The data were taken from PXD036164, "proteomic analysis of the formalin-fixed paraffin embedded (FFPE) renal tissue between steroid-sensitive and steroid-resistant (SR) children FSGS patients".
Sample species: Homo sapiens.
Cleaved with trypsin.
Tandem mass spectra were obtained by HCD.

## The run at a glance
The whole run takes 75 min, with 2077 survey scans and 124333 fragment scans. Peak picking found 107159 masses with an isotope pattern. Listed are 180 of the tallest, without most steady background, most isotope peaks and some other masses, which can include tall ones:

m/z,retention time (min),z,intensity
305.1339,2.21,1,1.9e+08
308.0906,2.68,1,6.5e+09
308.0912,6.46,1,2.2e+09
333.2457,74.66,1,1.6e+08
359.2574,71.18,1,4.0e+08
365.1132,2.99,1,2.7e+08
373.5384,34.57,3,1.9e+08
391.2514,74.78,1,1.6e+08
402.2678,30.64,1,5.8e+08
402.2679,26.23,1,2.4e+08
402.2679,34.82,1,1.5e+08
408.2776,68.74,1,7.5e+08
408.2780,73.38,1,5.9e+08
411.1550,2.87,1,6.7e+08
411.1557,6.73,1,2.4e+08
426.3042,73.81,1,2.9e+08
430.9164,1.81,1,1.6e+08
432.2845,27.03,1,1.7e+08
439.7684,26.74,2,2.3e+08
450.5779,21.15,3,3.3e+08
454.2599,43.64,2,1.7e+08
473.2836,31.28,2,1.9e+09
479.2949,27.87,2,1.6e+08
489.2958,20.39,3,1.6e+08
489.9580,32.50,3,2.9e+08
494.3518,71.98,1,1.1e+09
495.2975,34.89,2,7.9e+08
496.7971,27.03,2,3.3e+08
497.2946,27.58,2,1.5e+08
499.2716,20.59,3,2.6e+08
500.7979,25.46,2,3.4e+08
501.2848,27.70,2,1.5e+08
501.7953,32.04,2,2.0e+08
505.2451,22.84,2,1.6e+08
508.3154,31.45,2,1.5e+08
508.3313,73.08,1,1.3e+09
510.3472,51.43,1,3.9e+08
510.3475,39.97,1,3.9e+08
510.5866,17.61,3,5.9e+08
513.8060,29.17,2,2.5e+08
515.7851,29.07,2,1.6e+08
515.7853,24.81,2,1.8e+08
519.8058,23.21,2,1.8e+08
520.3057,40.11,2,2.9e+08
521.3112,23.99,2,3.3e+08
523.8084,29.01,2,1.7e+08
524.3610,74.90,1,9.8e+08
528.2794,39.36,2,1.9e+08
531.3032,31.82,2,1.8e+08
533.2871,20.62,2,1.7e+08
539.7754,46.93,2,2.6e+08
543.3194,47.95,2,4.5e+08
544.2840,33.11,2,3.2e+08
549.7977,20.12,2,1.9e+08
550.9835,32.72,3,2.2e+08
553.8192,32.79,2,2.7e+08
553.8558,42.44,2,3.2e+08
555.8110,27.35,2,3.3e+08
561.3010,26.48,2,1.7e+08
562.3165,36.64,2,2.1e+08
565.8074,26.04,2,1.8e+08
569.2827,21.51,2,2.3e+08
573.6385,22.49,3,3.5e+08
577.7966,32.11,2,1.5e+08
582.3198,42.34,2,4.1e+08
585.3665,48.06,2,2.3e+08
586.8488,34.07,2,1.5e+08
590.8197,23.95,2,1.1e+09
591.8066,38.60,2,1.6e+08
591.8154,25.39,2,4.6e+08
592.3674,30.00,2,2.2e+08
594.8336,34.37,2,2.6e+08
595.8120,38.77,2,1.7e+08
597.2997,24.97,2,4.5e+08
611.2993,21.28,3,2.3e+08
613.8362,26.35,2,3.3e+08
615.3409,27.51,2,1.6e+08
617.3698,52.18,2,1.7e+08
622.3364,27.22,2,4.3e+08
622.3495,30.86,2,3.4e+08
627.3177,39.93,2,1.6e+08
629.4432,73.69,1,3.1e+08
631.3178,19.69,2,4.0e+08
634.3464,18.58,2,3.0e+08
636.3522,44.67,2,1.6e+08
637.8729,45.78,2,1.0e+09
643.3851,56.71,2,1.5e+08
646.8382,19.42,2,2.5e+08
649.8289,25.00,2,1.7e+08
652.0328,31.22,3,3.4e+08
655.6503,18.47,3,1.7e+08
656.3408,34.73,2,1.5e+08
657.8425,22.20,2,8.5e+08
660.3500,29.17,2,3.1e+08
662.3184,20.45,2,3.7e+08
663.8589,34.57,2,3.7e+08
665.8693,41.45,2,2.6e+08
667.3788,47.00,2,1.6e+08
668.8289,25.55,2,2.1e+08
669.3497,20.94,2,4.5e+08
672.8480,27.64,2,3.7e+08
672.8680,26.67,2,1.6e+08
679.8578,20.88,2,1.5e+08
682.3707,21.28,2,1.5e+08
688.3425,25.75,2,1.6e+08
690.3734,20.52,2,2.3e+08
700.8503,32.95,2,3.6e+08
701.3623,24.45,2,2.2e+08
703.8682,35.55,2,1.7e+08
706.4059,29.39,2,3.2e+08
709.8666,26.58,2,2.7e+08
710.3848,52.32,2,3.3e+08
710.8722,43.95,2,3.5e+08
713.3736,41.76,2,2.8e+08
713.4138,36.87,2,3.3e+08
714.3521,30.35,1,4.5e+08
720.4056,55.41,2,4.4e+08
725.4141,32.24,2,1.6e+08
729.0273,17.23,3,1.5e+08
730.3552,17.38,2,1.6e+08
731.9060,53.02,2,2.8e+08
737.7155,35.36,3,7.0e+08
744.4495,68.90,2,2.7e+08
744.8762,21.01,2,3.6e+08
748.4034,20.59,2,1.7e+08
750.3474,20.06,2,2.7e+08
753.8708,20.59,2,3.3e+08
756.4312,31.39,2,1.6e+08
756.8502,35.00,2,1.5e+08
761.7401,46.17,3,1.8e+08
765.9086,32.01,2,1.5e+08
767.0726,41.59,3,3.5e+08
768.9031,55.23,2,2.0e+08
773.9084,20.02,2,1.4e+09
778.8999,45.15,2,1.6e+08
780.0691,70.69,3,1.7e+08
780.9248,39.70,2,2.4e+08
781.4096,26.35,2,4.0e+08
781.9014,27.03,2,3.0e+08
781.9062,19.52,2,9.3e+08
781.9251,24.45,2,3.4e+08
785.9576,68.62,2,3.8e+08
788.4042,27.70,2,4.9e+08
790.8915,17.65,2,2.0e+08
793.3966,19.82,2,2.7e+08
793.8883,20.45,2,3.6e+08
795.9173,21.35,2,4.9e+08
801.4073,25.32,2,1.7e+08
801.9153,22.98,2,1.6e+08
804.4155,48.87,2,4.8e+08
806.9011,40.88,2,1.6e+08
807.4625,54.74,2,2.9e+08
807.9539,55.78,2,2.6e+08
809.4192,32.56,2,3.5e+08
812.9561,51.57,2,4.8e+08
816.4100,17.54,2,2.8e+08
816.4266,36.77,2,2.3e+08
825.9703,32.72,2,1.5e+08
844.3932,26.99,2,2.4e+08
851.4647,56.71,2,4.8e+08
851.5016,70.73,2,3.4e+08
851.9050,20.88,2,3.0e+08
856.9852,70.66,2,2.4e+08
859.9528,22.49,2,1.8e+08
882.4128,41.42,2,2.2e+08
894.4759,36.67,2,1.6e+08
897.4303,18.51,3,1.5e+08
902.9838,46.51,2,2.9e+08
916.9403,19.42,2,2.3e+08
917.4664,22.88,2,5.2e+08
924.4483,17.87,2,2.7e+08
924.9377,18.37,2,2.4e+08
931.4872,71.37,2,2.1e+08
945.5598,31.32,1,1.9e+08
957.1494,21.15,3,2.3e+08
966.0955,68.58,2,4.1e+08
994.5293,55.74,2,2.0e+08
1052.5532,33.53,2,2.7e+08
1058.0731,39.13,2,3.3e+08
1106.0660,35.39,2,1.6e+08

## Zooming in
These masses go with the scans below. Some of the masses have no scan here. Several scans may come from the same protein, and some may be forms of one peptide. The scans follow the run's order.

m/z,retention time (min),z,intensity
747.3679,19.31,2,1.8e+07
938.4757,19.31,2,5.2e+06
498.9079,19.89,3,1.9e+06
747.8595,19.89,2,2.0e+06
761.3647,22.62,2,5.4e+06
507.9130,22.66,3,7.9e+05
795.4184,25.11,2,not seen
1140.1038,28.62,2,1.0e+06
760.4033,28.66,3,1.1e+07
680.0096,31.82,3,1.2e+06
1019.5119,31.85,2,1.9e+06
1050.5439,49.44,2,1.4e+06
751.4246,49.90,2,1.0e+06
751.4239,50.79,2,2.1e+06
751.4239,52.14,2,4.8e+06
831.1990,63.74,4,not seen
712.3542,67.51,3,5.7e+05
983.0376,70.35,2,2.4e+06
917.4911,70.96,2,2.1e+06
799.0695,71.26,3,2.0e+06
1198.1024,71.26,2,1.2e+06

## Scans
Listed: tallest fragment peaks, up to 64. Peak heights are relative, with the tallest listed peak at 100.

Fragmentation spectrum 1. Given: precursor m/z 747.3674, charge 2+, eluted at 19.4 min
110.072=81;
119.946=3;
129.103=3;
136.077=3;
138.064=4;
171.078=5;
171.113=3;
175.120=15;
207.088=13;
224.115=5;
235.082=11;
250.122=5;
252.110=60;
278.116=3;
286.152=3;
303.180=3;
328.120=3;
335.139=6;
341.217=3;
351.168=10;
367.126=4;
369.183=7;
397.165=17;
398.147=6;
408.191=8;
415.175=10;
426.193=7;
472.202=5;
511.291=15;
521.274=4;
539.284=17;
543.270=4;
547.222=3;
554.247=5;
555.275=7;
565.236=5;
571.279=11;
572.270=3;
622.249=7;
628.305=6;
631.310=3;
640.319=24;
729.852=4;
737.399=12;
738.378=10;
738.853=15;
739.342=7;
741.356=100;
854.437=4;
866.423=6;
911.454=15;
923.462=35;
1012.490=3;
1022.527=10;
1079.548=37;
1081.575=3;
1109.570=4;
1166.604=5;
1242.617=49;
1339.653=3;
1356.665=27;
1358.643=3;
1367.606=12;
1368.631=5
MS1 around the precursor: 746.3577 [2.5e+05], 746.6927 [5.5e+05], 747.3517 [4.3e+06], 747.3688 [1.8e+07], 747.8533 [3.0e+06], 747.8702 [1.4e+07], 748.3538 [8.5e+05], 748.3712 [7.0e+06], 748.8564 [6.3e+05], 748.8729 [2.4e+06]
Fragment ions:
| m/z | ion |
|---|---|
| 175.12 | y1 +R |
| 303.18 | y2 +Q |
| 737.40 | y6 |
| 923.46 | y8 +GE |
| 1022.53 | y9 +V |
| 1079.55 | y10 +G |
| 1242.62 | y11 +Y |
| 1356.67 | y12 +N |
| 252.11 | b2 +HN |
| 415.18 | b3 +Y |
| 472.20 | b4 +G |
| 286.15 | y2-NH3 |
| 1339.65 | y12-NH3 |
| 235.08 | b2-NH3 |
| 397.17 | b3-H2O |
| 398.15 | b3-NH3 |
| 224.12 | a2 |
| 738.85 | precursor-NH3++ |
| 250.12 | internal NY-CO |
| 278.12 | internal NY |
| 335.14 | internal NYG |
| 110.07 | immonium H |
| 136.08 | immonium Y |
Top candidate: HNYGVGESFTVQR - very strong, 99%

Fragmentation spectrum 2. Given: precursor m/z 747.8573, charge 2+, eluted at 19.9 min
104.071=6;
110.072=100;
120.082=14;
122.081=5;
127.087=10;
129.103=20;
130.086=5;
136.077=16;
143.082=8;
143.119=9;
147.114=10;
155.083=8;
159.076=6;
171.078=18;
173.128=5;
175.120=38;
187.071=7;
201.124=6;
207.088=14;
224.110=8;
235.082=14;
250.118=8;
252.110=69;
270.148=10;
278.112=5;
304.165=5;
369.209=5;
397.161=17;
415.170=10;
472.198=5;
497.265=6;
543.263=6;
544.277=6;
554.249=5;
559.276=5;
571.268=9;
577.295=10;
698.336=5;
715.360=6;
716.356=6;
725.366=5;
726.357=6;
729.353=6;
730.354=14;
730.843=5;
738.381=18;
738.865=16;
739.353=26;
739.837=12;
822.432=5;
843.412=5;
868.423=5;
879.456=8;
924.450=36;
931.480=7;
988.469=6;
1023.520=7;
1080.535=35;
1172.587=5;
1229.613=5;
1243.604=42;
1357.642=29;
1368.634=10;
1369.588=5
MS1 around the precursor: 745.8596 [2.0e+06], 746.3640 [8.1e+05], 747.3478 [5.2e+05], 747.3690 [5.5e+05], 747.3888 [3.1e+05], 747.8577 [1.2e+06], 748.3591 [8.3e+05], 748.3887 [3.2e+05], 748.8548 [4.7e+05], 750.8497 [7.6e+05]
Against scan 1, this peptide measures about 0.98 Da heavier. Recurring here: that scan's b2, b3, b4 and y1. Moved by the same mass: that scan's y2 to 304.17, y6 to 738.38, y8 to 924.45, y9 to 1023.52, y10 to 1080.54.
Fragment ions:
| m/z | ion |
|---|---|
| 175.12 | y1 +R |
| 304.17 | y2 +Q[Deamidated] |
| 738.38 | y6 |
| 924.45 | y8 +GE |
| 1023.52 | y9 +V |
| 1080.54 | y10 +G |
| 1243.60 | y11 +Y |
| 1357.64 | y12 +N |
| 252.11 | b2 +HN |
| 415.17 | b3 +Y |
| 472.20 | b4 +G |
| 571.27 | b5 +V |
| 235.08 | b2-NH3 |
| 397.16 | b3-H2O |
| 554.25 | b5-NH3 |
| 738.87 | precursor-H2O++ |
| 739.35 | precursor-NH3++ |
| 159.08 | internal GE-CO |
| 173.13 | internal TV-CO |
| 187.07 | internal GE |
| 201.12 | internal TV |
| 110.07 | immonium H |
| 120.08 | immonium F |
| 136.08 | immonium Y |
Top candidate: HNYGVGESFTVQ[Deamidated]R - very strong, 98%

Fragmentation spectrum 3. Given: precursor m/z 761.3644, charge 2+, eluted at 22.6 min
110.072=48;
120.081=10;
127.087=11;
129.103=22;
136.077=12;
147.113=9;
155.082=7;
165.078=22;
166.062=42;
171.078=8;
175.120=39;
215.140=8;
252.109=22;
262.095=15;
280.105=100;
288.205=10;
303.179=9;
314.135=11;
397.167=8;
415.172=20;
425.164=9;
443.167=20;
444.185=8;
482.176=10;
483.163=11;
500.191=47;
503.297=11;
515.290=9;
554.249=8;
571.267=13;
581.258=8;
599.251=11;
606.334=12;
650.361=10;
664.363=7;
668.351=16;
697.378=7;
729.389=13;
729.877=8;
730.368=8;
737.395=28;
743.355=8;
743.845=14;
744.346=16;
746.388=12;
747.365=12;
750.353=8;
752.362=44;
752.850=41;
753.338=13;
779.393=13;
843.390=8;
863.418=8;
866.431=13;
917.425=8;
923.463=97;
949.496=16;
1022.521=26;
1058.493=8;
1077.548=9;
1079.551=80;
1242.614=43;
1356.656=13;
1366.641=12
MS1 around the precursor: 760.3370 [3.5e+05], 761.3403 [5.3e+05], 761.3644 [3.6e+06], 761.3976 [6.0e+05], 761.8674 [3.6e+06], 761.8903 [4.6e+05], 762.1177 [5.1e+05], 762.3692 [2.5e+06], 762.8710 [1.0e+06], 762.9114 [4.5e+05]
Compared with scan 1, this peptide measures about 27.99 Da heavier. Shared peaks include that scan's y1, y2, y6, y8, y9, y10, y11 and y12. Moved by the same mass: scan 1's b2 to 280.11, b3 to 443.17, b4 to 500.19.
Fragment ions:
| m/z | ion |
|---|---|
| 175.12 | y1 +R |
| 303.18 | y2 +Q |
| 503.30 | y4 +TV |
| 650.36 | y5 +F |
| 737.40 | y6 +S |
| 866.43 | y7 +E |
| 923.46 | y8 +G |
| 1022.52 | y9 +V |
| 1079.55 | y10 +G |
| 1242.61 | y11 +Y |
| 1356.66 | y12 +N |
| 166.06 | b1 +[Formyl]-H |
| 280.11 | b2 +N |
| 443.17 | b3 +Y |
| 500.19 | b4 +G |
| 599.25 | b5 +V |
| 262.10 | b2-H2O |
| 425.16 | b3-H2O |
| 482.18 | b4-H2O |
| 483.16 | b4-NH3 |
| 581.26 | b5-H2O |
| 252.11 | a2 |
| 415.17 | a3 |
| 571.27 | a5 |
| 752.36 | precursor-H2O++ |
| 752.85 | precursor-NH3++ |
| 110.07 | immonium H |
| 120.08 | immonium F |
| 136.08 | immonium Y |
Top candidate: [Formyl]-HNYGVGESFTVQR - strong, 90%

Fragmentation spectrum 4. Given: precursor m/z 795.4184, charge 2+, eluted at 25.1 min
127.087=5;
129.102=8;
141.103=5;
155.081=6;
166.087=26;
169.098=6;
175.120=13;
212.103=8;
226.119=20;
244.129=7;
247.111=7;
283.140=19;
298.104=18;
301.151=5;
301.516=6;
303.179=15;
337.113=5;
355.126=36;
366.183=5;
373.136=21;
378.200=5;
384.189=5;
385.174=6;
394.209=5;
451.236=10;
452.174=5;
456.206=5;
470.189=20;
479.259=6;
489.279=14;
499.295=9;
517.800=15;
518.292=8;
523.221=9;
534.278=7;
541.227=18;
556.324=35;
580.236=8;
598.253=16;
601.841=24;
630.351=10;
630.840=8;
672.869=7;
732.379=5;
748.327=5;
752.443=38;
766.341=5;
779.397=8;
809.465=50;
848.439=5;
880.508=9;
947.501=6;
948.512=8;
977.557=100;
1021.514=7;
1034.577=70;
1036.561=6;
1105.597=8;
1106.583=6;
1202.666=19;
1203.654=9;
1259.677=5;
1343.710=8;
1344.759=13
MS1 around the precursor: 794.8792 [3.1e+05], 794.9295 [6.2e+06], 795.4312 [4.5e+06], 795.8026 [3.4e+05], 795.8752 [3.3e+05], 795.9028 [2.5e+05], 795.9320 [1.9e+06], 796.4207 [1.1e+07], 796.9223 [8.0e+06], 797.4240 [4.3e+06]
Fragment ions: none
Top candidate: unassigned

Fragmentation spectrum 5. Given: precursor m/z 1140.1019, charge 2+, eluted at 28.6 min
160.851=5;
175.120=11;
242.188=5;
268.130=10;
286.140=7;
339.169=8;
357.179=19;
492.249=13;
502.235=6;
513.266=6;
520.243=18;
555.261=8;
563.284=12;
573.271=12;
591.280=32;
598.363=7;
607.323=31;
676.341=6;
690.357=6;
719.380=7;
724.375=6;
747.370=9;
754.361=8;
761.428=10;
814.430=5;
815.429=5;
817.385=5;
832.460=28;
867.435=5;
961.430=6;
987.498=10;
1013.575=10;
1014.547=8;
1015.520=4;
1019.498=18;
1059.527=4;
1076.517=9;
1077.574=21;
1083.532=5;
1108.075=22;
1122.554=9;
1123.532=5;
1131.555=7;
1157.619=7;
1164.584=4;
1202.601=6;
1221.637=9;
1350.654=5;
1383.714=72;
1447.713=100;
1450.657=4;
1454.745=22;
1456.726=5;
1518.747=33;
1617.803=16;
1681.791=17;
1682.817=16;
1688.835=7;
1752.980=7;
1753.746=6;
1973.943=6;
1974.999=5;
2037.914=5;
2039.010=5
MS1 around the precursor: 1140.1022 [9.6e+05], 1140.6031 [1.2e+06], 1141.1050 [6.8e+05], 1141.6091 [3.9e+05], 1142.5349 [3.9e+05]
Fragment ions:
| m/z | ion |
|---|---|
| 175.12 | y1 +R |
| 607.32 | y5 |
| 754.36 | y6 +M[Oxidation] |
| 867.44 | y7 +L |
| 1077.57 | y9 +PI |
| 1221.64 | y11 +GS |
| 1350.65 | y12 +E |
| 1447.71 | y13 +P |
| 724.38 | y13++ |
| 1518.75 | y14 +A |
| 1019.50 | y19++ |
| 1083.53 | y20++ +K |
| 242.19 | b2 +LK |
| 598.36 | b6 |
| 761.43 | b7 +Y |
| 832.46 | b8 +A |
| 1202.60 | b12 |
| 492.25 | y4-H2O |
| 690.36 | y6-CH4SO |
| 814.43 | b8-H2O |
| 815.43 | b8-NH3 |
| 1131.56 | precursor-NH3++ |
| 268.13 | internal PST-H2O |
| 286.14 | internal PST |
| 357.18 | internal PSTA |
| 520.24 | internal PSTAY |
| 591.28 | internal PSTAYA |
Top candidate: LKPSTAYAPEGSPILM[Oxidation]PAYTR - very strong, 98%

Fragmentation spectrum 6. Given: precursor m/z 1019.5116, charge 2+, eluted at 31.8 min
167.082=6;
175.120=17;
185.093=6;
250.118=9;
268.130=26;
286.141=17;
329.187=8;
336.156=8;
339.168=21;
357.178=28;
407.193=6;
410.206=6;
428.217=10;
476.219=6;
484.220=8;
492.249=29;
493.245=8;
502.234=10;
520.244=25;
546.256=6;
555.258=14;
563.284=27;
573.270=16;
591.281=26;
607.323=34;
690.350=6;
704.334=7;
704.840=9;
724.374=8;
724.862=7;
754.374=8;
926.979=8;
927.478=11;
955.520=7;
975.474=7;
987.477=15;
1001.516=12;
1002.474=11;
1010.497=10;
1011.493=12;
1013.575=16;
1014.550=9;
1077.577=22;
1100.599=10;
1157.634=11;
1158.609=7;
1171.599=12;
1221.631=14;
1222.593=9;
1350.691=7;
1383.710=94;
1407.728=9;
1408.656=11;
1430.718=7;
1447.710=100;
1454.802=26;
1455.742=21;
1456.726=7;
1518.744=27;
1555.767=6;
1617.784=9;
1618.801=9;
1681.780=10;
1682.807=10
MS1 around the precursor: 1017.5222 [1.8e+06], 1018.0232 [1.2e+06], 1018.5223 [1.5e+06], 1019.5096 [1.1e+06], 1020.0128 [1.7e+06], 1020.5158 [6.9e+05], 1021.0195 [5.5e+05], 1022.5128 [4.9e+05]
Against scan 5, the neutral mass is about 241.18 Da lighter. Recurring here: that scan's y1, y5, y9, y11, y13, y13++ and y14. Shifted by that mass: that scan's b6 to 357.18 (b4 here), b7 to 520.24 (b5 here), b8 to 591.28 (b6 here).
Fragment ions:
| m/z | ion |
|---|---|
| 175.12 | y1 +R |
| 607.32 | y5 |
| 1077.58 | y9 |
| 1221.63 | y11 +GS |
| 1350.69 | y12 +E |
| 1447.71 | y13 +P |
| 724.37 | y13++ |
| 1518.74 | y14 +A |
| 185.09 | b2 +PS |
| 286.14 | b3 +T |
| 357.18 | b4 +A |
| 520.24 | b5 +Y |
| 591.28 | b6 +A |
| 493.25 | y4-NH3 |
| 1157.63 | y11-CH4SO |
| 1430.72 | y13-NH3 |
| 167.08 | b2-H2O |
| 268.13 | b3-H2O |
| 339.17 | b4-H2O |
| 502.23 | b5-H2O |
| 573.27 | b6-H2O |
| 492.25 | a5 |
| 563.28 | a6 |
| 1010.50 | precursor-H2O++ |
| 336.16 | internal TAY |
| 407.19 | internal TAYA |
Top candidate: PSTAYAPEGSPILM[Oxidation]PAYTR - strong, 85%; or PSTAYAPEGSP[Oxidation]ILMPAYTR - very weak, 15%

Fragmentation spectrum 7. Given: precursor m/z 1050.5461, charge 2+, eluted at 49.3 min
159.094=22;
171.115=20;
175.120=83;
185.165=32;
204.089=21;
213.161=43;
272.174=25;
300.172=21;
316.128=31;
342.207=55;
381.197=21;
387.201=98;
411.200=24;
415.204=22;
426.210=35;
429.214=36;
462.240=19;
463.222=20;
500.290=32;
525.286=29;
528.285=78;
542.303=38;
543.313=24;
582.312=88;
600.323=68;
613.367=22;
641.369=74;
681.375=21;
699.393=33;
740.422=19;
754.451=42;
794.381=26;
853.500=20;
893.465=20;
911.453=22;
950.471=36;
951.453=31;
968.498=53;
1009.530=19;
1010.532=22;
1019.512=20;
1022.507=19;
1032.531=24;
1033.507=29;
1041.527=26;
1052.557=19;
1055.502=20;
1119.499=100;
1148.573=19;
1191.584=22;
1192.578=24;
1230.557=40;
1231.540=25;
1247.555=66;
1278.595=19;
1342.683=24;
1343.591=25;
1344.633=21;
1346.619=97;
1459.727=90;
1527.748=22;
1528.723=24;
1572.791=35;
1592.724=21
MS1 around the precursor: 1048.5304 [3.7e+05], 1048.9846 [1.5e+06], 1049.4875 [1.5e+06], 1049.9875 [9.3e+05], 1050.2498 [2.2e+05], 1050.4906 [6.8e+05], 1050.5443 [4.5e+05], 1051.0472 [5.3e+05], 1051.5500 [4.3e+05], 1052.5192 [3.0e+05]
Fragment ions:
| m/z | ion |
|---|---|
| 175.12 | y1 +R |
| 387.20 | y3 +PD |
| 600.32 | y5 +GR |
| 699.39 | y6 +V |
| 968.50 | y9 +GPD |
| 1119.50 | y10 +C[Trioxidation] |
| 1247.56 | y11 +Q |
| 1346.62 | y12 +V |
| 1572.79 | y14 +II |
| 213.16 | b2 +LV |
| 342.21 | b3 +E |
| 528.29 | b4 +W |
| 641.37 | b5 +I |
| 754.45 | b6 +I |
| 525.29 | y4-H2O |
| 582.31 | y5-H2O |
| 681.38 | y6-H2O |
| 893.47 | y8-H2O |
| 185.17 | a2 |
| 500.29 | a4 |
| 1041.53 | precursor-H2O++ |
| 300.17 | internal WI |
| 426.21 | internal GRPD |
| 429.21 | internal EWI |
| 542.30 | internal EWII |
| 159.09 | immonium W |
Top candidate: LVEWIIVQC[Trioxidation]GPDVGRPDR - strong, 90%

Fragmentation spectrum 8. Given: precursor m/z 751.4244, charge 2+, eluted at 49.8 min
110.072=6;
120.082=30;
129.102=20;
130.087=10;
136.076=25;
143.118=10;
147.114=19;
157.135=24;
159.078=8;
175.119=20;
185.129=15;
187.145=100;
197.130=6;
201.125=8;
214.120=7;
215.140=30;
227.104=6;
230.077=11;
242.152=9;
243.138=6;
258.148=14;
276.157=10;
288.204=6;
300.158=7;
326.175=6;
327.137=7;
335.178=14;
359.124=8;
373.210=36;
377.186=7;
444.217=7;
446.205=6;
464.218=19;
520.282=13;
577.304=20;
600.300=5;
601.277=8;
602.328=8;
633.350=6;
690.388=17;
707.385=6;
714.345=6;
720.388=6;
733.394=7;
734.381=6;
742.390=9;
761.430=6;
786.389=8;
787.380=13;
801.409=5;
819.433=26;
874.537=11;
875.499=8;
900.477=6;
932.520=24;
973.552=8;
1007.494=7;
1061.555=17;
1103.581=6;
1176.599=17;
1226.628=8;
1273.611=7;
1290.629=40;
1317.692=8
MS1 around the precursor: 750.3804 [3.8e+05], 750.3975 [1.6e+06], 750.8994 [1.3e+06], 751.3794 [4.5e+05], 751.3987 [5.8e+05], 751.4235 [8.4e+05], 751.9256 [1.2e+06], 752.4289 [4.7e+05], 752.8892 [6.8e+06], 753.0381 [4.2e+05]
Fragment ions:
| m/z | ion |
|---|---|
| 147.11 | y1 +K |
| 276.16 | y2 +E |
| 373.21 | y3 +P |
| 520.28 | y4 +F |
| 633.35 | y5 +L |
| 761.43 | y6 +Q |
| 973.55 | y8 +VI |
| 1317.69 | y11 +GTE[Carbamidomethyl] |
| 185.13 | b2 +AL |
| 242.15 | b3 +G |
| 129.10 | y1-H2O |
| 130.09 | y1-NH3 |
| 258.15 | y2-H2O |
| 707.39 | y12-NH3++ |
| 157.14 | a2 |
| 120.08 | immonium F |
Top candidate: ALGTE[Carbamidomethyl]VIQLFPEK - weak, 40%; or none of these - weak, 60%

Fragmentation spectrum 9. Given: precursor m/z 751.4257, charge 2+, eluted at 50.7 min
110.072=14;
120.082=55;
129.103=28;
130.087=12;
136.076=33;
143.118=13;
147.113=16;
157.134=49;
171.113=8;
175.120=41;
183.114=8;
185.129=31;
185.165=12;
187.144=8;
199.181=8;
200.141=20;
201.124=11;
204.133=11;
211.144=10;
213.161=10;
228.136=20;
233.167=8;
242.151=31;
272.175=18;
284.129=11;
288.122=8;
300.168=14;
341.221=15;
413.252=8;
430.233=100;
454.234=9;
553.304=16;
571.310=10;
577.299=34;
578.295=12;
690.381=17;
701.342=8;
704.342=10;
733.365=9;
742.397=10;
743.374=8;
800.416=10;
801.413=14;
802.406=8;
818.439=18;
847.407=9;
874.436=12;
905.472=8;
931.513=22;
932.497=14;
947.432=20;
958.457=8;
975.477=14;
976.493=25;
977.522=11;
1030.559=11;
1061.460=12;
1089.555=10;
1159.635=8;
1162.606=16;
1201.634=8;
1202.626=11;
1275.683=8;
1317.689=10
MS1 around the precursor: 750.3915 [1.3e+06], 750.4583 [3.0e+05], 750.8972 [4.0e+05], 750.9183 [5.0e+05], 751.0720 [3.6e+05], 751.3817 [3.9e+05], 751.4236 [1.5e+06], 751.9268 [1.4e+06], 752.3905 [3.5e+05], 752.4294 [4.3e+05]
Fragment ions:
| m/z | ion |
|---|---|
| 147.11 | y1 +K |
| 430.23 | y3 +PE[Carbamidomethyl] |
| 577.30 | y4 +F |
| 690.38 | y5 +L |
| 818.44 | y6 +Q |
| 1159.64 | y9 +EVI |
| 185.13 | b2 +AL |
| 242.15 | b3 +G |
| 571.31 | b6 +TEV |
| 129.10 | y1-H2O |
| 130.09 | y1-NH3 |
| 801.41 | y6-NH3 |
| 454.23 | b5-H2O |
| 553.30 | b6-H2O |
| 157.13 | a2 |
| 143.12 | internal LG-CO |
| 171.11 | internal LG |
| 185.17 | internal VI-CO |
| 213.16 | internal VI |
| 288.12 | internal GTE |
| 341.22 | internal VIQ |
| 120.08 | immonium F |
Top candidate: ALGTEVIQLFPE[Carbamidomethyl]K - moderate, 75%; or none of these - very weak, 25%

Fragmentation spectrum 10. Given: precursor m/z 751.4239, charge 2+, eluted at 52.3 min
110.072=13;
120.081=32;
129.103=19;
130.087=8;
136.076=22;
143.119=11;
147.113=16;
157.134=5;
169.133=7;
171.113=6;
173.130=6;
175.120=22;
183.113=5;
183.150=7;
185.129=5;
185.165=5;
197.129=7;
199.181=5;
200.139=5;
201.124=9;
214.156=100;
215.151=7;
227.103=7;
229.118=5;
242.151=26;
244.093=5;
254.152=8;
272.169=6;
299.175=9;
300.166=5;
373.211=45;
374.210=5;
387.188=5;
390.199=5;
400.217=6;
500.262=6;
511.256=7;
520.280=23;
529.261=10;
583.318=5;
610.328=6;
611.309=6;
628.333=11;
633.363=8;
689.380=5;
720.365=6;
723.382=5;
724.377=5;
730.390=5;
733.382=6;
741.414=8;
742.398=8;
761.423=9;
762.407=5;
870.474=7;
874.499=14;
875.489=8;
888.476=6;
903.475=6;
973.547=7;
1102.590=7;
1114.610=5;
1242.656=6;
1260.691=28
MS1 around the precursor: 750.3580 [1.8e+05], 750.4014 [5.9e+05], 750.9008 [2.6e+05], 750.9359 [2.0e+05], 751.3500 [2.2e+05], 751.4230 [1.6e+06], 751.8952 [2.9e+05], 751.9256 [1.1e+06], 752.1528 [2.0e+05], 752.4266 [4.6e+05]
Fragment ions:
| m/z | ion |
|---|---|
| 147.11 | y1 +K |
| 373.21 | y3 +PE |
| 520.28 | y4 +F |
| 633.36 | y5 +L |
| 761.42 | y6 +Q |
| 874.50 | y7 +I |
| 1260.69 | y11 |
| 242.15 | b2 +[Carbamidomethyl]-AL |
| 299.18 | b3 +G |
| 400.22 | b4 +T |
| 529.26 | b5 +E |
| 628.33 | b6 +V |
| 741.41 | b7 +I |
| 129.10 | y1-H2O |
| 130.09 | y1-NH3 |
| 511.26 | b5-H2O |
| 610.33 | b6-H2O |
| 214.16 | a2 |
| 143.12 | internal LG-CO |
| 171.11 | internal LG |
| 201.12 | internal EV-CO |
| 227.10 | internal PE |
| 229.12 | internal EV |
| 387.19 | internal GTEV |
| 120.08 | immonium F |
Top candidate: [Carbamidomethyl]-ALGTEVIQLFPEK - moderate, 65%; or none of these - very weak, 35%

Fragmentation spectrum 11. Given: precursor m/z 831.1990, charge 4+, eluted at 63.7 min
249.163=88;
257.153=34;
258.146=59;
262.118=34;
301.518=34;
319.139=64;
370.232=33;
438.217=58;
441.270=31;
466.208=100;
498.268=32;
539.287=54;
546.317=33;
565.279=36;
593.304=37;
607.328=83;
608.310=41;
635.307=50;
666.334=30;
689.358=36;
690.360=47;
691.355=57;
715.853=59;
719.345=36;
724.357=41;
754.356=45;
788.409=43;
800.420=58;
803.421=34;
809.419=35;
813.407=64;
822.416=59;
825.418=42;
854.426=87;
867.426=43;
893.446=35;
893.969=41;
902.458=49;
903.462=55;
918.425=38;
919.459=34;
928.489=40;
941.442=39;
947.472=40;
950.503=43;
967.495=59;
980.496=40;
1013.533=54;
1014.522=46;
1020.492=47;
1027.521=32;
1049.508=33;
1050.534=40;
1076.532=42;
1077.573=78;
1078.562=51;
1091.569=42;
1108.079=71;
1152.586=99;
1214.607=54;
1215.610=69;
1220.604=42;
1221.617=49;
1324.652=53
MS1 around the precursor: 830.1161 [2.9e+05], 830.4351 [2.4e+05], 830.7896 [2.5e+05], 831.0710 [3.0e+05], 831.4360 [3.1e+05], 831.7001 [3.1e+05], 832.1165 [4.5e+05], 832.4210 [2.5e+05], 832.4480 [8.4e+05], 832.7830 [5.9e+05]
Compared with scan 5, this peptide measures about 1042.58 Da heavier. Recurring here: that scan's y5, y6, y7, y9 and y11.
Fragment ions:
| m/z | ion |
|---|---|
| 607.33 | y5 |
| 754.36 | y6 +M[Oxidation] |
| 867.43 | y7 +L |
| 1077.57 | y9 +PI |
| 539.29 | y9++ |
| 1221.62 | y11 +GS |
| 724.36 | y13++ +PE |
| 809.42 | y22+++ |
| 258.15 | b3 +SAV |
| 715.85 | y13-NH3++ |
| 666.33 | b7-H2O |
| 893.97 | b17-NH3++ |
Top candidate: SAVLSEPVLFLKPSTAYAPEGSPILM[Oxidation]PAYTR - strong, 90%

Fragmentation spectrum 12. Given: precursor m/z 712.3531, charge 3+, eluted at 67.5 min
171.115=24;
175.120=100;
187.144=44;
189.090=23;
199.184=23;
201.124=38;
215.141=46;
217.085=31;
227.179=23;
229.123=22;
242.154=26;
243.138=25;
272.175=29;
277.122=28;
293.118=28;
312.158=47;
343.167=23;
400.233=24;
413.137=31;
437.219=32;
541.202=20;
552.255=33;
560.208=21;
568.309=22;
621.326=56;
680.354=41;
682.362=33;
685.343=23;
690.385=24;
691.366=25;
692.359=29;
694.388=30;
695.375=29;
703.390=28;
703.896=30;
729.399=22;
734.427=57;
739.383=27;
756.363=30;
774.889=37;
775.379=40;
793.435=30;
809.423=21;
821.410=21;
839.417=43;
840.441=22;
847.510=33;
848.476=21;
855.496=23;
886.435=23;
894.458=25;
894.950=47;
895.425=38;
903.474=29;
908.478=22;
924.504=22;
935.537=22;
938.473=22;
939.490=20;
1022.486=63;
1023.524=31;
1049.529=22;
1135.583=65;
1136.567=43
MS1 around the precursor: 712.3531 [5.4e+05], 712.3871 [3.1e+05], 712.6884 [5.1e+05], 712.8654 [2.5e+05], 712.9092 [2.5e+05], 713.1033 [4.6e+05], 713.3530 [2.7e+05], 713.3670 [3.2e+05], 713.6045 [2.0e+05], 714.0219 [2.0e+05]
Fragment ions: none
Top candidate: unidentified

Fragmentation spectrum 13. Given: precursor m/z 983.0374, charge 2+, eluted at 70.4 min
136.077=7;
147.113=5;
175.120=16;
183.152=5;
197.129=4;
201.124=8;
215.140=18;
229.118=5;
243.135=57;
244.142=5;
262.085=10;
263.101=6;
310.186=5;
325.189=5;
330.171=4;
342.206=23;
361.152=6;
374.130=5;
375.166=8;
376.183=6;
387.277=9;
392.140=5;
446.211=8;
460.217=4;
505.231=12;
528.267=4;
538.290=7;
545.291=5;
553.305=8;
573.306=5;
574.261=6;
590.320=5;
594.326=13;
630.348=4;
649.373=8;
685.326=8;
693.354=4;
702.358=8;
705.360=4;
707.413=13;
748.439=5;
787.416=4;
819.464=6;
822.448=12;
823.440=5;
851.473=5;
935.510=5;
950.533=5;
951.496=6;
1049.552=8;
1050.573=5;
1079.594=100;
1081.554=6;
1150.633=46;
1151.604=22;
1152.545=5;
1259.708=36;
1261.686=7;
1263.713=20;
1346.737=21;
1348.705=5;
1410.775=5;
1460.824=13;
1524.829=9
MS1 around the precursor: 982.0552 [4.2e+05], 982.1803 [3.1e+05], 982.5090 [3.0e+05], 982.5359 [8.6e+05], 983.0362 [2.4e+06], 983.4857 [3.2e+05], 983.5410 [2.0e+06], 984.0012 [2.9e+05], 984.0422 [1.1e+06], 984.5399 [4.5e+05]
Fragment ions:
| m/z | ion |
|---|---|
| 175.12 | y1 +R |
| 387.28 | y3 +IV |
| 649.37 | y5 +FD |
| 748.44 | y6 +V |
| 819.46 | y7 +A |
| 1079.59 | y9 +PY |
| 1150.63 | y10 +A |
| 1263.71 | y11 +L |
| 1410.78 | y12 +M[Oxidation] |
| 243.14 | b2 +IE |
| 342.21 | b3 +V |
| 702.36 | b6 +VNM[Oxidation] |
| 538.29 | b5-NH3 |
| 685.33 | b6-NH3 |
| 215.14 | a2 |
| 201.12 | internal EV-CO |
| 229.12 | internal EV |
| 262.09 | internal NM[Oxidation] |
| 446.21 | internal NM[Oxidation]LA |
| 136.08 | immonium Y |
Top candidate: IEVVNM[Oxidation]LAPYAVFDIVR - very strong, 99%

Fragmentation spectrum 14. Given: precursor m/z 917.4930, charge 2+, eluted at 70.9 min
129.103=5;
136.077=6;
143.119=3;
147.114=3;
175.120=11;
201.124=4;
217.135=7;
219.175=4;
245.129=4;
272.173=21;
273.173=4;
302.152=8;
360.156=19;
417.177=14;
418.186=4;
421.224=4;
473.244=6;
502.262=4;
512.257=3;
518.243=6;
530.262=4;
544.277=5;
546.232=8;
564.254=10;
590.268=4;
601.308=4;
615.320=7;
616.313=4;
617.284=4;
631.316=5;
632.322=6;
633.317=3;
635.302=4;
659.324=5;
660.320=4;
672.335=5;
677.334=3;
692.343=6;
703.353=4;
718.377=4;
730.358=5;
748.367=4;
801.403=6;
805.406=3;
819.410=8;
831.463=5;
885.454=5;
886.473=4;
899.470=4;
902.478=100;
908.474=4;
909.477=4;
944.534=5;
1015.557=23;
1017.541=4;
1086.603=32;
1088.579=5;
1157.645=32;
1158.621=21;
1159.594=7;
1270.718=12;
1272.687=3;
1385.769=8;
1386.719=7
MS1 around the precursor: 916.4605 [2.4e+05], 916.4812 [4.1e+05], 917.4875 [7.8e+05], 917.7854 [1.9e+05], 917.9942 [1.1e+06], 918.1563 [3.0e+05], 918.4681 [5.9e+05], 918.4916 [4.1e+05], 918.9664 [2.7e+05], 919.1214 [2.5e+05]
Fragment ions:
| m/z | ion |
|---|---|
| 175.12 | y1 +R |
| 272.17 | y2 +P |
| 635.30 | y5 +AYE |
| 692.34 | y6 +G |
| 805.41 | y7 +I |
| 902.48 | y8 +P |
| 1015.56 | y9 +I |
| 1086.60 | y10 +A |
| 1157.65 | y11 +A |
| 1270.72 | y12 +L |
| 1385.77 | y13 +D |
| 302.15 | b3 +FGP |
| 564.25 | b5 +FD |
| 677.33 | b6 +L |
| 748.37 | b7 +A |
| 819.41 | b8 +A |
| 885.45 | y8-NH3 |
| 546.23 | b5-H2O |
| 659.32 | b6-H2O |
| 730.36 | b7-H2O |
| 801.40 | b8-H2O |
| 908.47 | precursor-H2O++ |
| 217.14 | internal PF-CO |
| 245.13 | internal PF |
| 360.16 | internal PFD |
| 417.18 | internal GPFD |
| 473.24 | internal PFDL |
| 544.28 | internal PFDLA |
| 615.32 | internal PFDLAA |
| 631.32 | internal PIGAYE |
| 136.08 | immonium Y |
Top candidate: FGPFDLAAIPIGAYEPR - very strong, 99%

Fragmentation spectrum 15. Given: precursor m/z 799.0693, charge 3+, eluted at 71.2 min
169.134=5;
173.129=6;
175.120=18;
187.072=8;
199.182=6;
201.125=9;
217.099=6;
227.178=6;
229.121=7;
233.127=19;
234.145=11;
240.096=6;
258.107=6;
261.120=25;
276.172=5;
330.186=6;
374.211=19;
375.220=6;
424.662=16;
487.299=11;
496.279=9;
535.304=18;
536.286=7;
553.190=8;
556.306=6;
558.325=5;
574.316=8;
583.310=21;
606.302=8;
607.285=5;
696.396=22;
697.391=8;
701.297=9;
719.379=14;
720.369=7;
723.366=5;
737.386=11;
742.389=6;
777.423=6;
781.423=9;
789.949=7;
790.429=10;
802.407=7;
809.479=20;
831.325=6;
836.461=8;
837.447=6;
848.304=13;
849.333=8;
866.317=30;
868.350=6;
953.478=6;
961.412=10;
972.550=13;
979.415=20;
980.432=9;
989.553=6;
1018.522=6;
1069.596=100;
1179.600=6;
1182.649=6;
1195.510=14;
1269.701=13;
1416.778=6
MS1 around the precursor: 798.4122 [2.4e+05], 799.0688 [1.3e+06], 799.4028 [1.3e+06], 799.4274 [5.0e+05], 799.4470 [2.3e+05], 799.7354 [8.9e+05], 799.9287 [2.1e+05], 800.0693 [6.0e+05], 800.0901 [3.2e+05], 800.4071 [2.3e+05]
Fragment ions:
| m/z | ion |
|---|---|
| 234.15 | y2 +SK |
| 496.28 | y4 +YV |
| 583.31 | y5 +S |
| 696.40 | y6 +I |
| 809.48 | y7 +I |
| 972.55 | y8 +Y |
| 1069.60 | y9 +P |
| 535.30 | y9++ |
| 1269.70 | y11 +SI |
| 1416.78 | y12 +F |
| 258.11 | b2 +QE |
| 866.32 | b8 |
| 979.42 | b9 +I |
| 240.10 | b2-H2O |
| 848.30 | b8-H2O |
| 1195.51 | b11-H2O |
| 173.13 | internal SI-CO |
| 187.07 | internal EG |
| 199.18 | internal II-CO |
| 201.13 | internal SI |
| 227.18 | internal II |
| 374.21 | internal IPY |
| 737.39 | internal PYIISY |
Top candidate: QEGETSSM[Oxidation]IFSIPYIISYVSK - very strong, 99%

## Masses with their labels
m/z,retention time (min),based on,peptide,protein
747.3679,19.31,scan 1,HNYGVGESFTVQR,HLA-DRB3 (or a close relative)
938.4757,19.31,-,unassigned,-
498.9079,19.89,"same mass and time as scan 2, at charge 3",HNYGVGESFTVQ[Deamidated]R,HLA-DRB3 (or a close relative)
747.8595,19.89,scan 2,HNYGVGESFTVQ[Deamidated]R,HLA-DRB3 (or a close relative)
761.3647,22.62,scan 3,[Formyl]-HNYGVGESFTVQR,HLA-DRB3 (or a close relative)
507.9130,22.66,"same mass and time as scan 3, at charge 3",[Formyl]-HNYGVGESFTVQR,HLA-DRB3 (or a close relative)
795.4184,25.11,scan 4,unassigned,-
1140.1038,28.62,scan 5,LKPSTAYAPEGSPILM[Oxidation]PAYTR,FAHD1
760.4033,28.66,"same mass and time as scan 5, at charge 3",LKPSTAYAPEGSPILM[Oxidation]PAYTR,FAHD1
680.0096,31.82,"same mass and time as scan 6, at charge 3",PSTAYAPEGSPILM[Oxidation]PAYTR (site uncertain),FAHD1
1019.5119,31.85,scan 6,PSTAYAPEGSPILM[Oxidation]PAYTR (site uncertain),FAHD1
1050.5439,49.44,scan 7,LVEWIIVQC[Trioxidation]GPDVGRPDR,TAGLN
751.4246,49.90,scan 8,ALGTE[Carbamidomethyl]VIQLFPEK (only a guess),"AIFM1, if the peptide is right"
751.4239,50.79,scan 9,ALGTEVIQLFPE[Carbamidomethyl]K (uncertain),"AIFM1, if the peptide is right"
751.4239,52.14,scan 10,[Carbamidomethyl]-ALGTEVIQLFPEK (uncertain),"AIFM1, if the peptide is right"
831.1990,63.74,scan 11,SAVLSEPVLFLKPSTAYAPEGSPILM[Oxidation]PAYTR,FAHD1
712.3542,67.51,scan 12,unassigned,-
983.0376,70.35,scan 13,IEVVNM[Oxidation]LAPYAVFDIVR,ERLIN1
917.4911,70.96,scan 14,FGPFDLAAIPIGAYEPR,NAPEPLD
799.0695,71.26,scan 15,QEGETSSM[Oxidation]IFSIPYIISYVSK,FAHD1
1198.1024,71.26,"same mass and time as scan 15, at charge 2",QEGETSSM[Oxidation]IFSIPYIISYVSK,FAHD1

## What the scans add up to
- Scans 5, 6, 11 and 15: 4 peptides of Oxaloacetate tautomerase FAHD1, mitochondrial (FAHD1, Q6P587). These scans cover residues 33-63 and 155-175 of its 221 residues.